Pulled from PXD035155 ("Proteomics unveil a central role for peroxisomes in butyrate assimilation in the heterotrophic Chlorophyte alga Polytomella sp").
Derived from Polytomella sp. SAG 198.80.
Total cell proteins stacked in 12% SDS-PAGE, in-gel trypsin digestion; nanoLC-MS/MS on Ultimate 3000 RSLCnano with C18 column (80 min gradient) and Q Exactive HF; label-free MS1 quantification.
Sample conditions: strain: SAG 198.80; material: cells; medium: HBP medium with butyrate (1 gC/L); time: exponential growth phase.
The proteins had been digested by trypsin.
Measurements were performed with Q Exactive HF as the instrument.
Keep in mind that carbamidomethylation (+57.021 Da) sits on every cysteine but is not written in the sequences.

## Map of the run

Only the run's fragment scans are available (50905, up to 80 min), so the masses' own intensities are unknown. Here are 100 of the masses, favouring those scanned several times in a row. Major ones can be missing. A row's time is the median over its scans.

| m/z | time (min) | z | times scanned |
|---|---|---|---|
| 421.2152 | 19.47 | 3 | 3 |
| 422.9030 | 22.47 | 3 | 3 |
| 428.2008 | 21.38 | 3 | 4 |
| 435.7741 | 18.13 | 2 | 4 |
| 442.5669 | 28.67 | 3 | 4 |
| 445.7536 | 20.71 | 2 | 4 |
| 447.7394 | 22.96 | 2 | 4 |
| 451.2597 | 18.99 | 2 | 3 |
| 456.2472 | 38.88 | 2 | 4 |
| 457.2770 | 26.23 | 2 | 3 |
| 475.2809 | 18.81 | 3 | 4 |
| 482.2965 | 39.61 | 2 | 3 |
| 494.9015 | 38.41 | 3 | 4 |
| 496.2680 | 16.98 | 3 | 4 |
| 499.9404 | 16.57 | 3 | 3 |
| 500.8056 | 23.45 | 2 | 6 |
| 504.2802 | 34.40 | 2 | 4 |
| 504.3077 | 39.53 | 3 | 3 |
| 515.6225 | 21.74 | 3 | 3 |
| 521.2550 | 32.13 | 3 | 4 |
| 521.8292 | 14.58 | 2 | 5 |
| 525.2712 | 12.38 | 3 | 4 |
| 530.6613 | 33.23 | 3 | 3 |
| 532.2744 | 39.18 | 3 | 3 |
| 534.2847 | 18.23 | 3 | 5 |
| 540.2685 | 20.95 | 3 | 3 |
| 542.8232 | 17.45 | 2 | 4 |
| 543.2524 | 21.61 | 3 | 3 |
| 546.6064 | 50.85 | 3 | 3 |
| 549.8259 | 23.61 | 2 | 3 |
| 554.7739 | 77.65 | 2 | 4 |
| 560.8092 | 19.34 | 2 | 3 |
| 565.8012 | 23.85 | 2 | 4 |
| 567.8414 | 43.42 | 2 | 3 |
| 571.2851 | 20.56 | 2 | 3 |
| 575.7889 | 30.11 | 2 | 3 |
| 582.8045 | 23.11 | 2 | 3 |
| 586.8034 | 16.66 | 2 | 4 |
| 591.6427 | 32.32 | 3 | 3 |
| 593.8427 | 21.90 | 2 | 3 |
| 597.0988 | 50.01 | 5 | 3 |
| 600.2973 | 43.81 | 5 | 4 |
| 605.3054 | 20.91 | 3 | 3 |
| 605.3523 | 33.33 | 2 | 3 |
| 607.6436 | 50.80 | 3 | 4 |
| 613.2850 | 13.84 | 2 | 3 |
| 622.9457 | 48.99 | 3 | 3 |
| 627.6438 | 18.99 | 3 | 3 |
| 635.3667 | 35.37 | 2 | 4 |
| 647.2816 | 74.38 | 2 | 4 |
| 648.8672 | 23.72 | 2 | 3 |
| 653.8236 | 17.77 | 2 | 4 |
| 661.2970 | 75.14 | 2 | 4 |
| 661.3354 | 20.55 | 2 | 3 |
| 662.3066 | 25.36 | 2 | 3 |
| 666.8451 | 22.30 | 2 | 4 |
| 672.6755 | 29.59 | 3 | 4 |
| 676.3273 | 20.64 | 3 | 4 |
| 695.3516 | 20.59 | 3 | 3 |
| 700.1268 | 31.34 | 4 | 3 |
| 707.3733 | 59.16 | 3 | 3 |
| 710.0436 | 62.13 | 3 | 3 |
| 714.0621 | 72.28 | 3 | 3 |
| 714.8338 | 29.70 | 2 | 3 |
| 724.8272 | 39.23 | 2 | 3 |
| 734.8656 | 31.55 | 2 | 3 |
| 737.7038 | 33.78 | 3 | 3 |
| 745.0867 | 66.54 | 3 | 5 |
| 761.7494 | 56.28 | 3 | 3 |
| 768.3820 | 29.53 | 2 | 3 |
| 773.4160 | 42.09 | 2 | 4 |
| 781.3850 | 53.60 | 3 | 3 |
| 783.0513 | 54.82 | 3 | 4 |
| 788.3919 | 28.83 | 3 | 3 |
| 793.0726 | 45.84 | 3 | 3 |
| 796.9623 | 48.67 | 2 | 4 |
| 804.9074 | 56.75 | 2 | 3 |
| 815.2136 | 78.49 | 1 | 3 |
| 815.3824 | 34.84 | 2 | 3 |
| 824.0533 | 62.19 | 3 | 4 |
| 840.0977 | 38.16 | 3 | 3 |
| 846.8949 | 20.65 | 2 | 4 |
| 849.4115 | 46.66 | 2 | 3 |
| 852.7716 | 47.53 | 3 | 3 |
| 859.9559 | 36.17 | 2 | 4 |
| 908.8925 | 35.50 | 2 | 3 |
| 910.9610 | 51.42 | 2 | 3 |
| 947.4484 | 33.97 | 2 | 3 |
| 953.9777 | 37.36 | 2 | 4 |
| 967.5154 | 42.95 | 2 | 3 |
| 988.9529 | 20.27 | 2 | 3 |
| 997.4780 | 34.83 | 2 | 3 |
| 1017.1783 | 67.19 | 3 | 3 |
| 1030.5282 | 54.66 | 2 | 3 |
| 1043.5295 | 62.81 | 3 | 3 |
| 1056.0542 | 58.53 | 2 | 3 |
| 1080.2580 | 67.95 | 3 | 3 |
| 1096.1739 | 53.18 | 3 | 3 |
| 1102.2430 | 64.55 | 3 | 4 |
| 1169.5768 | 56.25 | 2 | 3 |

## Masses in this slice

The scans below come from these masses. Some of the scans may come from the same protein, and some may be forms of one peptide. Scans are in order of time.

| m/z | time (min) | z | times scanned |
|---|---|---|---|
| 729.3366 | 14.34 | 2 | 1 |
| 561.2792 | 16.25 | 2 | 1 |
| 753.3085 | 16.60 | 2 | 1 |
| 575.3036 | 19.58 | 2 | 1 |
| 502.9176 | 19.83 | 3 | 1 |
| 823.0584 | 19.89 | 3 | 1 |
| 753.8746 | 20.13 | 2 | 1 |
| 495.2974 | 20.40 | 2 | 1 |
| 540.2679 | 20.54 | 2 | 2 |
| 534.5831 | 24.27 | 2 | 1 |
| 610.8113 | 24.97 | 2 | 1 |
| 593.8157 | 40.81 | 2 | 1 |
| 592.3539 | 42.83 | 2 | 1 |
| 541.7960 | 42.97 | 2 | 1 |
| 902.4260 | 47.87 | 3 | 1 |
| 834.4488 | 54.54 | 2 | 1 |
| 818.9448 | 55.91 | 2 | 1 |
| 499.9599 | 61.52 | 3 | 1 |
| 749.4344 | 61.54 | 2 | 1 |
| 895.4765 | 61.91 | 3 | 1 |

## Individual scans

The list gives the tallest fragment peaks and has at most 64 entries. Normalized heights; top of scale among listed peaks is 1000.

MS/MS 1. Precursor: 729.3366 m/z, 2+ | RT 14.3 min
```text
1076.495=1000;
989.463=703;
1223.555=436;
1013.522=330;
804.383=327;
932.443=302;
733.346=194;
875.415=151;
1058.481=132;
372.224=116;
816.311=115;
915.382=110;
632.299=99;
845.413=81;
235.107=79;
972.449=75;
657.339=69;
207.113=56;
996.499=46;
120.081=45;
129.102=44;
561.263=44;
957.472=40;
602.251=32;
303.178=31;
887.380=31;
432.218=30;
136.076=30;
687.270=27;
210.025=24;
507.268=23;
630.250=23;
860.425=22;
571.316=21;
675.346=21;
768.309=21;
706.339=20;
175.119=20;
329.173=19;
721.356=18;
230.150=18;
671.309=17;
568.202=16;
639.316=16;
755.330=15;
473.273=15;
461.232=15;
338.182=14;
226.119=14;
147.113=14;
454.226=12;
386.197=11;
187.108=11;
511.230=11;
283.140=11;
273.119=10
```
Assignment: YAFSGGAATAEEQR
Confidence: 99%
Alternative assignments: nothing close
From: Tryptophan--tRNA ligase, cytoplasmic (PPAR00522_LOCUS8637, A0A7S0YEQ1, Polytomella parva)
Identified fragments: y1 = 175.119, y2 = 303.178, y3 = 432.218, y4 = 561.263, y5 = 632.299, y6 = 733.346, y7 = 804.383, y8 = 875.415, y9 = 932.443, y10 = 989.463, y11 = 1076.495, y12 = 1223.555, b2 = 235.107, y11-18 = 1058.481, a2 = 207.113, SGGA internal = 273.119, Imm-F = 120.081, Imm-Y = 136.076

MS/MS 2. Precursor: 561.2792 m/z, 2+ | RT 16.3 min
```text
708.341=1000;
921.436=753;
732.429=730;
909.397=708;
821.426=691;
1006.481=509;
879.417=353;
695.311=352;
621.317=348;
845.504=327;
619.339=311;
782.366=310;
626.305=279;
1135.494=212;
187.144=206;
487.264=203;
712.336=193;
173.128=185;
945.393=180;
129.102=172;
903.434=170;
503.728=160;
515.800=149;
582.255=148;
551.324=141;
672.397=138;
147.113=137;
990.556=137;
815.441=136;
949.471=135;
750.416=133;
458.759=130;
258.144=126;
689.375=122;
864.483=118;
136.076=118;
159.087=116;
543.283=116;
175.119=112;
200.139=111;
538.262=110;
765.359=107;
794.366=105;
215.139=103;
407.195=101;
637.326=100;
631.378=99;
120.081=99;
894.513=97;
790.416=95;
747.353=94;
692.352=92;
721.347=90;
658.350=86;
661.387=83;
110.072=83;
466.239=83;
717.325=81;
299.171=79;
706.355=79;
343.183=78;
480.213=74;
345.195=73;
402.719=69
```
Assignment: SLNDATIMEK
Confidence: 80%
Alternative assignments: none of these (prob. 20%)
From: Chloride conductance regulatory protein ICln (PPAR00522_LOCUS6653, A0A7S0URW6, Polytomella parva), if the peptide is right
Identified fragments: y1 = 147.113, y3 = 407.195, y5 = 621.317, y6 = 692.352, y8 = 921.436, y1-18 = 129.102, y2-18 = 258.144, y8-18 = 903.434, a2 = 173.128

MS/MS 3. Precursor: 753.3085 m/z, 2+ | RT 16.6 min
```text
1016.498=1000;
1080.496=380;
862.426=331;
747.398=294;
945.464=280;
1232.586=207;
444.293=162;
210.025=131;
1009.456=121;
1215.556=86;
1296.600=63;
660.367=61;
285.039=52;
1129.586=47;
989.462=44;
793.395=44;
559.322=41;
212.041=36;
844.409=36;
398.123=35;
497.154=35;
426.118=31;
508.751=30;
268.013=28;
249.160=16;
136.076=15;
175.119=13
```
Assignment: none found

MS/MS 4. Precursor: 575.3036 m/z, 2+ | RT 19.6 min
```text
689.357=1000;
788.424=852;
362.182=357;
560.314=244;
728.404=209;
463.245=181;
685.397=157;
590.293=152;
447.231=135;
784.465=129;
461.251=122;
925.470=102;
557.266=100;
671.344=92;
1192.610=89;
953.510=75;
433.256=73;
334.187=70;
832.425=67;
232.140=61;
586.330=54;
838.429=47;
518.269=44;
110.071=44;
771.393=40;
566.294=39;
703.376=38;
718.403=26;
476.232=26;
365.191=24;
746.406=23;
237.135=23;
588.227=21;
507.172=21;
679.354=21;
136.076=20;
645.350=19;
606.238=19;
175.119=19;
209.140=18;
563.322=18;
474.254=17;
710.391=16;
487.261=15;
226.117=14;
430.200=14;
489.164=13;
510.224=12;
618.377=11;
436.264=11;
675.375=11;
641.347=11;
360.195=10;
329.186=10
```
Assignment: [-17.0265]-QIHVEISQGR
Confidence: 99%
Alternative assignments: nothing close
From: RRM domain-containing protein (PPAR00522_LOCUS21286, A0A7S0VK70, Polytomella parva)
Identified fragments: y1 = 175.119, y2 = 232.140, y3 = 360.195, y4 = 447.231, y5 = 560.314, y6 = 689.357, y7 = 788.424, y8^2 = 463.245, b3 = 362.182, b4 = 461.251, b5 = 590.293, b6 = 703.376, y4-17 = 430.200, y6-18 = 671.344, y7-17 = 771.393, a3 = 334.187, a4 = 433.256, prec-18^2 = 566.294, HV-28 internal = 209.140, HV internal = 237.135, Imm-H = 110.071

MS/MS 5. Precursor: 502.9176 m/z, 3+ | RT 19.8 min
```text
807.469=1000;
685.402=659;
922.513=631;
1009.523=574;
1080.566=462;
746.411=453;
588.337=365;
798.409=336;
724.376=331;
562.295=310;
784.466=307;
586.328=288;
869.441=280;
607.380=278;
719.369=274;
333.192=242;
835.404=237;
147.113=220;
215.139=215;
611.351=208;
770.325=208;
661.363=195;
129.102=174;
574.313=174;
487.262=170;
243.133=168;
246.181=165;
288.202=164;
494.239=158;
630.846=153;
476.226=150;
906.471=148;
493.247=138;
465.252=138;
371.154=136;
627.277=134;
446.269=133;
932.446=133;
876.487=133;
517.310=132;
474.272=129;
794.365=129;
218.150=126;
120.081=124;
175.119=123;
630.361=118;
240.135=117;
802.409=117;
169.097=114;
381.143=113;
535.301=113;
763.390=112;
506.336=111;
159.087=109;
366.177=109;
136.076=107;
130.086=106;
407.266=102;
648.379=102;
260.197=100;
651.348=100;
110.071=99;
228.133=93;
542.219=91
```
Assignment: APAAGGSDDGTTVFIK
Confidence: 90%
Alternative assignments: nothing close
From: RRM domain-containing protein (PPAR00522_LOCUS21286, A0A7S0VK70, Polytomella parva)
Identified fragments: y1 = 147.113, y2 = 260.197, y3 = 407.266, y4 = 506.336, y5 = 607.380, b2 = 169.097, b3 = 240.135, b8 = 627.277, y1-18 = 129.102, y1-17 = 130.086, b7-18 = 494.239, Imm-F = 120.081

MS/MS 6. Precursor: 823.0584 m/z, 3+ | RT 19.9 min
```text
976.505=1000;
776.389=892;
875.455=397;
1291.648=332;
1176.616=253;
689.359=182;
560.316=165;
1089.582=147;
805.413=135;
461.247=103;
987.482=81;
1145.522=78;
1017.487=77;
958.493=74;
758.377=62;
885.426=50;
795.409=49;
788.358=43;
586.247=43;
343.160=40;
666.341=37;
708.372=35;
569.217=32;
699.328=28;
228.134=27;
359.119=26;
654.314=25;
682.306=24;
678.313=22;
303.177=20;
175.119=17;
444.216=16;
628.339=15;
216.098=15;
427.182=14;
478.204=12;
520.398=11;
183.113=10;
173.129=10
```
Assignment: INDENLDSM[+15.9949]KDSITVSEVSQAR
Confidence: 99%
Alternative assignments: nothing close
From: Prefoldin subunit 3 (PPAR00522_LOCUS14648, A0A7S0YJW8, Polytomella parva)
Identified fragments: y1 = 175.119, y4 = 461.247, y5 = 560.316, y6 = 689.359, y7 = 776.389, y8 = 875.455, y9 = 976.505, y10 = 1089.582, y11 = 1176.616, y12 = 1291.648, b2 = 228.134, b3 = 343.160, b5 = 586.247, b6 = 699.328, y4-17 = 444.216, y7-18 = 758.377, y9-18 = 958.493, b5-17 = 569.217, b6-17 = 682.306, SQ internal = 216.098, NDE internal = 359.119

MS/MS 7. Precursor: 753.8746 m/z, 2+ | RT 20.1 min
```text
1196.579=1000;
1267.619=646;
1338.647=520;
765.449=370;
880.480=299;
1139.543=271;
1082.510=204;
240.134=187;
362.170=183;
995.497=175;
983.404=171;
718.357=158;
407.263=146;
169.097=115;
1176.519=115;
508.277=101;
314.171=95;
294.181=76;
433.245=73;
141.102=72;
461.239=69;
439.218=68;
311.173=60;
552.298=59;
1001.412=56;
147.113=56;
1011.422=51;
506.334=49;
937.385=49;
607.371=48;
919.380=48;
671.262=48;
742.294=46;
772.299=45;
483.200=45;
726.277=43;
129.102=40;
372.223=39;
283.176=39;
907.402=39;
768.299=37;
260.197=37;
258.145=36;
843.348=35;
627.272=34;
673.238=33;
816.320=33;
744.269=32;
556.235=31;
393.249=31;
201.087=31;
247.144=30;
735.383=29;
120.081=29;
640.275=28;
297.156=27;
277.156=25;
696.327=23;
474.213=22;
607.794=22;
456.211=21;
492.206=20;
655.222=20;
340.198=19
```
Same neutral mass as scan 5, at another charge and at about the same time. Recurring here: scan 5's b2, b3, b8, y1, y2, y3 and y4.
Assignment: APAAGGSDDGTTVFIK
Confidence: 99%
Alternative assignments: nothing close
From: RRM domain-containing protein (PPAR00522_LOCUS21286, A0A7S0VK70, Polytomella parva)
Identified fragments: y1 = 147.113, y2 = 260.197, y3 = 407.263, y4 = 506.334, y7 = 765.449, y8 = 880.480, y9 = 995.497, y11 = 1139.543, y12 = 1196.579, y13 = 1267.619, y14 = 1338.647, y15^2 = 718.357, b2 = 169.097, b3 = 240.134, b4 = 311.173, b8 = 627.272, b9 = 742.294, b12 = 1001.412, y1-18 = 129.102, b12-18 = 983.404, a2 = 141.102, a4 = 283.176, VF internal = 247.144, PAAG internal = 297.156, Imm-F = 120.081

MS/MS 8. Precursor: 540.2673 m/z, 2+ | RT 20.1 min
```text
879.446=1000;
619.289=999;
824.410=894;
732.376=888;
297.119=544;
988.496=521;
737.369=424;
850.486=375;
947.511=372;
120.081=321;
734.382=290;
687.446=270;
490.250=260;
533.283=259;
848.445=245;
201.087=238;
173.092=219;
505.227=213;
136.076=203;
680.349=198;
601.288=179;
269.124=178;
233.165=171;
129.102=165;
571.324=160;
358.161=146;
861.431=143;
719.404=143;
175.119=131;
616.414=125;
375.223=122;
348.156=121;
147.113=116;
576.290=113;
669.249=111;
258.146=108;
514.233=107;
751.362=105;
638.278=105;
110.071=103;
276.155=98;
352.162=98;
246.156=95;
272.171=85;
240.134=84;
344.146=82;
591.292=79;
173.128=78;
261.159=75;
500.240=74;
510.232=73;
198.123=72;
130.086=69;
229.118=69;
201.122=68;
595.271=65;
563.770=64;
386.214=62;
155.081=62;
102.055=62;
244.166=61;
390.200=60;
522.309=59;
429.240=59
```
Assignment: AEFIEDVEK
Confidence: 99%
Alternative assignments: nothing close
From: Prefoldin subunit 3 (PPAR00522_LOCUS14648, A0A7S0YJW8, Polytomella parva)
Identified fragments: y1 = 147.113, y2 = 276.155, y3 = 375.223, y4 = 490.250, y5 = 619.289, y6 = 732.376, y7 = 879.446, b2 = 201.087, b3 = 348.156, y1-18 = 129.102, y1-17 = 130.086, y2-18 = 258.146, y5-18 = 601.288, y7-18 = 861.431, a2 = 173.092, EDV internal = 344.146, IED internal = 358.161, EFI internal = 390.200, FIED internal = 505.227, Imm-E = 102.055, Imm-F = 120.081
Probable co-eluting peptide: AGESGFFNPR (2+), giving y1 = 175.119, y2 = 272.171, y3 = 386.214, y4 = 533.283, y5 = 680.349, y6 = 737.369

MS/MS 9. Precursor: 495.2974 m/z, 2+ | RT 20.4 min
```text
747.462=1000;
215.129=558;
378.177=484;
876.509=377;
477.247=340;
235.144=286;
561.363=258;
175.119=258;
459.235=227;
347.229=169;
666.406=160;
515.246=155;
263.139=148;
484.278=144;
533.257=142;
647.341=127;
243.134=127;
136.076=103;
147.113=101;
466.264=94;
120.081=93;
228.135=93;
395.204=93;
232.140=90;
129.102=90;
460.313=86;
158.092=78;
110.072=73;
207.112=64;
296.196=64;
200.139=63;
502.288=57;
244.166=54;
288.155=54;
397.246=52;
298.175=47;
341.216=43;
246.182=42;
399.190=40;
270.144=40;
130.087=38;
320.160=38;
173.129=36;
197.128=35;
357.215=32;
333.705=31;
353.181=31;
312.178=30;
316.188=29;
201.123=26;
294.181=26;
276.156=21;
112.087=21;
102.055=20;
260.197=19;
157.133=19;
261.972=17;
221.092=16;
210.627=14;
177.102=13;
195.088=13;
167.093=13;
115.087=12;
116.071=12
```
Assignment: LESVTLTVK
Confidence: 99%
Alternative assignments: nothing close
From: Large ribosomal subunit protein uL5 C-terminal domain-containing protein (PPAR00522_LOCUS4088, A0A7S0UNN3, Polytomella parva)
Identified fragments: y1 = 147.113, y2 = 246.182, y3 = 347.229, y4 = 460.313, y5 = 561.363, y7 = 747.462, y8 = 876.509, b2 = 243.134, y1-18 = 129.102, y1-17 = 130.087, SVT-18 internal = 270.144, SVT internal = 288.155, TLT-18 internal = 298.175, TLT internal = 316.188, Imm-E = 102.055

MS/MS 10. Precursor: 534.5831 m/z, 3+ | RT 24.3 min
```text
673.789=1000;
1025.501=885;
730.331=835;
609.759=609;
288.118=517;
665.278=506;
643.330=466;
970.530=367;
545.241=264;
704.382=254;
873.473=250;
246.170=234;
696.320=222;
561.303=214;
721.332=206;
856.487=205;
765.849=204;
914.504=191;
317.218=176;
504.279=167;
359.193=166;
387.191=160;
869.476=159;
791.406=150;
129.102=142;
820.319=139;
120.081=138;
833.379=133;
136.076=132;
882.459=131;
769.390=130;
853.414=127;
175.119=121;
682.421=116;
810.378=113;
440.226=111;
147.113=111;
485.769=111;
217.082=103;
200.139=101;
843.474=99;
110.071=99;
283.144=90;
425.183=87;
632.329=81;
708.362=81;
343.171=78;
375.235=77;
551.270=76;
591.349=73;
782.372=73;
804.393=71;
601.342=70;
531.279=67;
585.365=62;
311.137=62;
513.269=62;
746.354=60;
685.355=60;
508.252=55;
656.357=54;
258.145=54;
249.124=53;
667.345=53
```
Assignment: no reliable match

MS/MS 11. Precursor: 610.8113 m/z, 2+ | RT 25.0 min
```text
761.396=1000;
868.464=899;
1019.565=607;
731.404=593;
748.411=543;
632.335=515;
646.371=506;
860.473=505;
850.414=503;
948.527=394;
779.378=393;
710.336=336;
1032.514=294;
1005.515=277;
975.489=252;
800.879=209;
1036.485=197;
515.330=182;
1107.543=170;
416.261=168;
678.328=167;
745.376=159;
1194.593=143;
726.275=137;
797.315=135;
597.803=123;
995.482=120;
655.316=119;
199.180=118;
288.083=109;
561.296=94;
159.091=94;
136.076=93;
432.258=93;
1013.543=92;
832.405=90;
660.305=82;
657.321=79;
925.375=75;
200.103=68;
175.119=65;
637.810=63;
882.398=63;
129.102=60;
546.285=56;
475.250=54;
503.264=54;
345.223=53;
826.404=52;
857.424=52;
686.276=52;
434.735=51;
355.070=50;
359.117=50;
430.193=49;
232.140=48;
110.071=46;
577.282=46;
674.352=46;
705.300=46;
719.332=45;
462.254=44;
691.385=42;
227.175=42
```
Assignment: LAWATTDDSLK
Confidence: 90%
Alternative assignments: nothing close
From: RRM domain-containing protein (PPAR00522_LOCUS21286, A0A7S0VK70, Polytomella parva)
Identified fragments: y4 = 462.254, y5 = 577.282, y6 = 678.328, y7 = 779.378, y8 = 850.414, y9 = 1036.485, y10 = 1107.543, y1-18 = 129.102, y8-18 = 832.405, Imm-W = 159.091
Probable co-eluting peptide: AQASIGFGNVVR (2+), giving y1 = 175.119, b2 = 200.103, y6 = 691.385, y7 = 748.411, y9 = 948.527, y10 = 1019.565

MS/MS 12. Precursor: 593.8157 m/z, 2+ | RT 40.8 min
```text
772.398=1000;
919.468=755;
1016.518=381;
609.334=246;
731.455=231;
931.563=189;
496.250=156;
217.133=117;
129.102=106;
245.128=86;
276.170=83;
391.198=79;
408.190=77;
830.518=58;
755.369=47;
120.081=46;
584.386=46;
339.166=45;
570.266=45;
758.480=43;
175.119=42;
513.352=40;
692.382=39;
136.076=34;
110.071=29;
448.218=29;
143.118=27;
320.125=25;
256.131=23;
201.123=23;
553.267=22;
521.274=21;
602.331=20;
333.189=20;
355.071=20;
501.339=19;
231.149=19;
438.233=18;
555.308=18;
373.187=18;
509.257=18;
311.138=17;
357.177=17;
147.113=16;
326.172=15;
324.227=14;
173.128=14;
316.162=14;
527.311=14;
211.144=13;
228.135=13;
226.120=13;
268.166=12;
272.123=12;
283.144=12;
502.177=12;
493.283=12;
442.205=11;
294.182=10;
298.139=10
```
Assignment: GIPFYLYTGR
Confidence: 99%
Alternative assignments: nothing close
From: Tryptophan--tRNA ligase, cytoplasmic (PPAR00522_LOCUS8637, A0A7S0YEQ1, Polytomella parva)
Identified fragments: y1 = 175.119, y3 = 333.189, y4 = 496.250, y5 = 609.334, y6 = 772.398, y7 = 919.468, y8 = 1016.518, b3 = 268.166, y3-17 = 316.162, y6-17 = 755.369, a2 = 143.118, IP internal = 211.144, PF-28 internal = 217.133, PF internal = 245.128, FY-28 internal = 283.144, FY internal = 311.138, PFY internal = 408.190, IPFY internal = 521.274, Imm-F = 120.081, Imm-Y = 136.076

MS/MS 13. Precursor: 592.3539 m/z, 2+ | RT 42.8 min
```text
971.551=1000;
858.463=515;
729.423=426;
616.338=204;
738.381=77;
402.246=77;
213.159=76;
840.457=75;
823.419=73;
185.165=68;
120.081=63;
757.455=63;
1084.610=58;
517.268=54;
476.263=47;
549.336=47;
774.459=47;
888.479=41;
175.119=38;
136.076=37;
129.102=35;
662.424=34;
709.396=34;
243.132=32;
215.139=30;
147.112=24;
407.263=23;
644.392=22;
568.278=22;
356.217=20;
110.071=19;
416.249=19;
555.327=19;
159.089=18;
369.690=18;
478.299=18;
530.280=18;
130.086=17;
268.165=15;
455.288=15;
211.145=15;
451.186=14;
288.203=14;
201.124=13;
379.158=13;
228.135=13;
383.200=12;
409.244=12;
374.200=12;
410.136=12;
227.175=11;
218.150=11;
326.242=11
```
Assignment: VLLELVDNIR
Confidence: 99%
Alternative assignments: nothing close
From: Prefoldin subunit 3 (PPAR00522_LOCUS14648, A0A7S0YJW8, Polytomella parva)
Identified fragments: y1 = 175.119, y2 = 288.203, y3 = 402.246, y4 = 517.268, y5 = 616.338, y6 = 729.423, y7 = 858.463, y8 = 971.551, b2 = 213.159, b3 = 326.242, b4 = 455.288, y6-18^2 = 356.217, y7-18 = 840.457, a2 = 185.165, LE-28 internal = 215.139, LL internal = 227.175, NI internal = 228.135, LE internal = 243.132

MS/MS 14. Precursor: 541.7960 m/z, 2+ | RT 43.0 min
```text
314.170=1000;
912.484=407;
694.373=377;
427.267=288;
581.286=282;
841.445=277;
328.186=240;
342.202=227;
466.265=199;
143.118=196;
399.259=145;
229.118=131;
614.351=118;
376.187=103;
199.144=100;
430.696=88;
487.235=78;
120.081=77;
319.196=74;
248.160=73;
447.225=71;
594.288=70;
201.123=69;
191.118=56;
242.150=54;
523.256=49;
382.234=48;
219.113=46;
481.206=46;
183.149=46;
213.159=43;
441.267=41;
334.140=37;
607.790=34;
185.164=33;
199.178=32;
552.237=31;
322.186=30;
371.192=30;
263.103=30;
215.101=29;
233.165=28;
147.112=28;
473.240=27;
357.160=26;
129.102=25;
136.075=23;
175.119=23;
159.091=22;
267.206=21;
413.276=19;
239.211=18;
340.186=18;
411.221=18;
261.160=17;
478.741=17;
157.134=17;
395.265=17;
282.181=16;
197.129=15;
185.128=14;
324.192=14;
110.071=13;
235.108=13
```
Assignment: GIAFIDFATK
Confidence: 99%
Alternative assignments: nothing close
From: RRM domain-containing protein (PPAR00522_LOCUS21286, A0A7S0VK70, Polytomella parva)
Identified fragments: y1 = 147.112, y2 = 248.160, y3 = 319.196, y4 = 466.265, y5 = 581.286, y6 = 694.373, y7 = 841.445, y8 = 912.484, b3 = 242.150, y1-18 = 129.102, a2 = 143.118, DFA internal = 334.140, FID internal = 376.187, AFID internal = 447.225, FIDF internal = 523.256, Imm-F = 120.081

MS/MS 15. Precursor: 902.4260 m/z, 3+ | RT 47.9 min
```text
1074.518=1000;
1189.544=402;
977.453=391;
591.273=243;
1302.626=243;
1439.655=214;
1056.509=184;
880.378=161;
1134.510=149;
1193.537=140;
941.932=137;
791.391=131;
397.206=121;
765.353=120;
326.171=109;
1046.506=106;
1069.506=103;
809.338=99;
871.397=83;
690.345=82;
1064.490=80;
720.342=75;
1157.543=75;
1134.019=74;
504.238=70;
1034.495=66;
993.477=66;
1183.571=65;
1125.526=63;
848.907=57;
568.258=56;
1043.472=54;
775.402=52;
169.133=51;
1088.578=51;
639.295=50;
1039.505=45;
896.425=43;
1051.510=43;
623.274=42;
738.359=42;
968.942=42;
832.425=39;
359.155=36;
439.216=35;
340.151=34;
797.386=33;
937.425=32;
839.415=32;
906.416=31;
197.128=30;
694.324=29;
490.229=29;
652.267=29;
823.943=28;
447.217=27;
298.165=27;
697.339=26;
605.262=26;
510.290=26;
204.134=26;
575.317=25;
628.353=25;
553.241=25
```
Assignment: [+42.0106]-AEPVEAIAGEEQHIDPWTVSGGADGK
Confidence: 99%
Alternative assignments: nothing close
From: Tryptophan--tRNA ligase, cytoplasmic (PPAR00522_LOCUS8637, A0A7S0YEQ1, Polytomella parva)
Identified fragments: y2 = 204.134, y5 = 447.217, y6 = 504.238, y7 = 591.273, y8 = 690.345, y9 = 791.391, y10 = 977.453, y11 = 1074.518, y12 = 1189.544, y13 = 1302.626, y14^2 = 720.342, y16^2 = 848.907, y18^2 = 941.932, y21^2 = 1069.506, y22^2 = 1134.019, y23^2 = 1183.571, b3 = 340.151, b4 = 439.216, b5 = 568.258, b6 = 639.295, y11-18 = 1056.509, y19-17^2 = 968.942, y22-17^2 = 1125.526, prec-18^3 = 896.425, PV-28 internal = 169.133, PV internal = 197.128, EPV internal = 326.171, PVEA internal = 397.206, PVEAI internal = 510.290, y22^2 iso1 = 1134.510

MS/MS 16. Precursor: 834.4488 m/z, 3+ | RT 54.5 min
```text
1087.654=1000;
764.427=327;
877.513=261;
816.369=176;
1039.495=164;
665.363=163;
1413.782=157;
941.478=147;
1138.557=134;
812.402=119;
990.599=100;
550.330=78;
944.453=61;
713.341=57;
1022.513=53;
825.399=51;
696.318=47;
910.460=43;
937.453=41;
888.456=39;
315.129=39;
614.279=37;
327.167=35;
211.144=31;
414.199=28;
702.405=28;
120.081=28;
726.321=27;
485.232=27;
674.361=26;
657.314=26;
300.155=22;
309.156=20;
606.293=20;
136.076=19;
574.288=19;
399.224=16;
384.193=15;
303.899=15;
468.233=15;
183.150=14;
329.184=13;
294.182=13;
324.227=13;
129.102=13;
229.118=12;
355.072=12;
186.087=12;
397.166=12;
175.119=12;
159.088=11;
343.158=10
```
Assignment: ADLNAAAATAASGLGSGGLIGELAGKGGK with an M+3 precursor
Confidence: 60%
Alternative assignments: none of these (prob. 40%)
From: Uncharacterized protein (PPAR00522_LOCUS9630, A0A7S0UVM7, Polytomella parva), if the peptide is right
Identified fragments: y12^2 = 550.330, y16 = 1413.782, b3 = 300.155, b4 = 414.199, b5 = 485.232, b11 = 941.478, y1-18 = 129.102, b4-17 = 397.166

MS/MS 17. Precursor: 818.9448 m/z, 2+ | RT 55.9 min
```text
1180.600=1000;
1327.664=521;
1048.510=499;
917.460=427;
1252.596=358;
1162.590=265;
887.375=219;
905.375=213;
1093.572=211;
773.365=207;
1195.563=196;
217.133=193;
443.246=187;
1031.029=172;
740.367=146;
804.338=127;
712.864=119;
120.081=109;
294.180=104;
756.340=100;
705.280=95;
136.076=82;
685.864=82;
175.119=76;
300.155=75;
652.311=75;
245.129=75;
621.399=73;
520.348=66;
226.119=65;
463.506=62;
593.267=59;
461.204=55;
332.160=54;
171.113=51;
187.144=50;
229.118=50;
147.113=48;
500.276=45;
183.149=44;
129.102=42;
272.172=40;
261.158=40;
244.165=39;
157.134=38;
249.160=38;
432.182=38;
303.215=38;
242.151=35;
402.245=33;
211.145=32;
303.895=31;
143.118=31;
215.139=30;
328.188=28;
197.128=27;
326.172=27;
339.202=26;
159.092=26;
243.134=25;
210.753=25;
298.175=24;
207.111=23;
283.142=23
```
Assignment: IVPFSEDEVTLIFK
Confidence: 98%
Alternative assignments: nothing close
From: Chloride conductance regulatory protein ICln (PPAR00522_LOCUS6653, A0A7S0URW6, Polytomella parva)
Identified fragments: y1 = 147.113, y2 = 294.180, y4 = 520.348, y5 = 621.399, y9 = 1093.572, y10 = 1180.600, y11 = 1327.664, y12^2 = 712.864, y1-18 = 129.102, y10-18 = 1162.590, PFS internal = 332.160, EVTL internal = 443.246, PFSE internal = 461.204, Imm-F = 120.081

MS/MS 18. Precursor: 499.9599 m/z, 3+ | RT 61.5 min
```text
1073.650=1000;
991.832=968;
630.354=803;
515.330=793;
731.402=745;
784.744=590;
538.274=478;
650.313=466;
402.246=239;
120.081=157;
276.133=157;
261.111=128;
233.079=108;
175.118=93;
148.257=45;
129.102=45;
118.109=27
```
Assignment: QELIAVLTDLVQR
Confidence: 90%
Alternative assignments: nothing close
From: Tryptophan--tRNA ligase, cytoplasmic (PPAR00522_LOCUS8637, A0A7S0YEQ1, Polytomella parva)
Identified fragments: y1 = 175.118, y3 = 402.246, y4 = 515.330, y5 = 630.354, y6 = 731.402

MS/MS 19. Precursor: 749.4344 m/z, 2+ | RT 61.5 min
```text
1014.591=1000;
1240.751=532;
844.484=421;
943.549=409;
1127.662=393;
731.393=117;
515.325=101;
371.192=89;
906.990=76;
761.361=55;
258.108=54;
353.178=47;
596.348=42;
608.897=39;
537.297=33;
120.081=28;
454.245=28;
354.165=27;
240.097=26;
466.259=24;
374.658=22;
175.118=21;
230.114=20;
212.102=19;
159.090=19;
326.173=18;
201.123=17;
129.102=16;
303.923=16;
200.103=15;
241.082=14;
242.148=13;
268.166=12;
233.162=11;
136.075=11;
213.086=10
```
Same neutral mass as scan 18, at another charge and at about the same time. Shared peaks include scan 18's y1, y4 and y6.
Assignment: QELIAVLTDLVQR
Confidence: 99%
Alternative assignments: nothing close
From: Tryptophan--tRNA ligase, cytoplasmic (PPAR00522_LOCUS8637, A0A7S0YEQ1, Polytomella parva)
Identified fragments: y1 = 175.118, y4 = 515.325, y6 = 731.393, y7 = 844.484, y8 = 943.549, y9 = 1014.591, y10 = 1127.662, y11 = 1240.751, b2 = 258.108, b3 = 371.192, b2-18 = 240.097, b2-17 = 241.082, b3-18 = 353.178, b3-17 = 354.165, b4-18 = 466.259, b5-18 = 537.297, a2 = 230.114

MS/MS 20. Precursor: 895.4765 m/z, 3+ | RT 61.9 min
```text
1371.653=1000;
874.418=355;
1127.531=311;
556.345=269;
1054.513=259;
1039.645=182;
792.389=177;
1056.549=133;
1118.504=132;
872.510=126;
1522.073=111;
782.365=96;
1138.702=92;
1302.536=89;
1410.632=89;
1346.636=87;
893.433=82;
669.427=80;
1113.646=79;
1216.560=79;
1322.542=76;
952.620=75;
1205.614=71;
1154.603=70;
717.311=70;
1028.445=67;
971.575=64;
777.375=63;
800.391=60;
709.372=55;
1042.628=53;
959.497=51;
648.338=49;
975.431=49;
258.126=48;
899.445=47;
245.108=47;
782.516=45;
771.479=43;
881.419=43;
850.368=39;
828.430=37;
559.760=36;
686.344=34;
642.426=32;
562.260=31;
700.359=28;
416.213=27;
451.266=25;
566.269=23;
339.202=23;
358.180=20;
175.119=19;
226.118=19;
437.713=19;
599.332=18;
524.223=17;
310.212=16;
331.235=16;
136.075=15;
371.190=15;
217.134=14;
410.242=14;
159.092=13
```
Assignment: LTISSENDDACNLLVSGLLLPQIAK
Confidence: 90%
Alternative assignments: nothing close
From: Large ribosomal subunit protein uL5 C-terminal domain-containing protein (PPAR00522_LOCUS4088, A0A7S0UNN3, Polytomella parva)
Identified fragments: y3 = 331.235, y5 = 556.345, y6 = 669.427, y7 = 782.516, y9 = 952.620, y10 = 1039.645, y11 = 1138.702, b9 = 975.431, b3-18 = 310.212, b10-18 = 1028.445, b12-18 = 1302.536

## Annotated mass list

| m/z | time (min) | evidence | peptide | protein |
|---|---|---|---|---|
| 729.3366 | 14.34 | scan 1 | YAFSGGAATAEEQR | Tryptophan--tRNA ligase, cytoplasmic (A0A7S0YEQ1) |
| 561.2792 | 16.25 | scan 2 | SLNDATIMEK (uncertain) | Chloride conductance regulatory protein ICln (A0A7S0URW6), if the peptide is right |
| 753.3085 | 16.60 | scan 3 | not assigned | - |
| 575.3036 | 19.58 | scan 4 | [-17.0265]-QIHVEISQGR | RRM domain-containing protein (A0A7S0VK70) |
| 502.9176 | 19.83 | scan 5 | APAAGGSDDGTTVFIK | RRM domain-containing protein (A0A7S0VK70) |
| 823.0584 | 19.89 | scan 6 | INDENLDSM[+15.9949]KDSITVSEVSQAR | Prefoldin subunit 3 (A0A7S0YJW8) |
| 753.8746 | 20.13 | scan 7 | APAAGGSDDGTTVFIK | RRM domain-containing protein (A0A7S0VK70) |
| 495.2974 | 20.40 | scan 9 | LESVTLTVK | Large ribosomal subunit protein uL5 C-terminal domain-containing protein (A0A7S0UNN3) |
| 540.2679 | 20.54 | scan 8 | AEFIEDVEK | Prefoldin subunit 3 (A0A7S0YJW8) |
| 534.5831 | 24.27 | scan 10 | not assigned | - |
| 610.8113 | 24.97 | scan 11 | LAWATTDDSLK | RRM domain-containing protein (A0A7S0VK70) |
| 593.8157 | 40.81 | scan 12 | GIPFYLYTGR | Tryptophan--tRNA ligase, cytoplasmic (A0A7S0YEQ1) |
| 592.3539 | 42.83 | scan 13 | VLLELVDNIR | Prefoldin subunit 3 (A0A7S0YJW8) |
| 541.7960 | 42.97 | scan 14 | GIAFIDFATK | RRM domain-containing protein (A0A7S0VK70) |
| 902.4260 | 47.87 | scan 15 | [+42.0106]-AEPVEAIAGEEQHIDPWTVSGGADGK | Tryptophan--tRNA ligase, cytoplasmic (A0A7S0YEQ1) |
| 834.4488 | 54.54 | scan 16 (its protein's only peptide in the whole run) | ADLNAAAATAASGLGSGGLIGELAGKGGK with an M+3 precursor (uncertain) | Uncharacterized protein (A0A7S0UVM7), if the peptide is right (rests on one peptide) |
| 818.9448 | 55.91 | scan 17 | IVPFSEDEVTLIFK | Chloride conductance regulatory protein ICln (A0A7S0URW6) |
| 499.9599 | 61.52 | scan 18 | QELIAVLTDLVQR | Tryptophan--tRNA ligase, cytoplasmic (A0A7S0YEQ1) |
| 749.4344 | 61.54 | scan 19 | QELIAVLTDLVQR | Tryptophan--tRNA ligase, cytoplasmic (A0A7S0YEQ1) |
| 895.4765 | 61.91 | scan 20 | LTISSENDDACNLLVSGLLLPQIAK | Large ribosomal subunit protein uL5 C-terminal domain-containing protein (A0A7S0UNN3) |

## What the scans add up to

- Scans 1, 12, 15, 18 and 19: 4 peptides of Tryptophan--tRNA ligase, cytoplasmic (PPAR00522_LOCUS8637, A0A7S0YEQ1, Polytomella parva). These scans cover residues 2-27, 83-92, 303-316 and 360-372 of its 398 residues.
- Scans 4, 5, 7, 11 and 14: 4 peptides of RRM domain-containing protein (PPAR00522_LOCUS21286, A0A7S0VK70, Polytomella parva). These scans cover residues 153-163, 215-224, 230-245 and 286-295 of its 363 residues.
- Scans 6, 8 and 13: 3 peptides of Prefoldin subunit 3 (PPAR00522_LOCUS14648, A0A7S0YJW8, Polytomella parva). These scans cover residues 11-19, 29-38 and 137-158 of its 174 residues.
- Scans 9 and 20: 2 peptides of Large ribosomal subunit protein uL5 C-terminal domain-containing protein (PPAR00522_LOCUS4088, A0A7S0UNN3, Polytomella parva). These scans cover residues 94-102 and 228-252 of its 252 residues.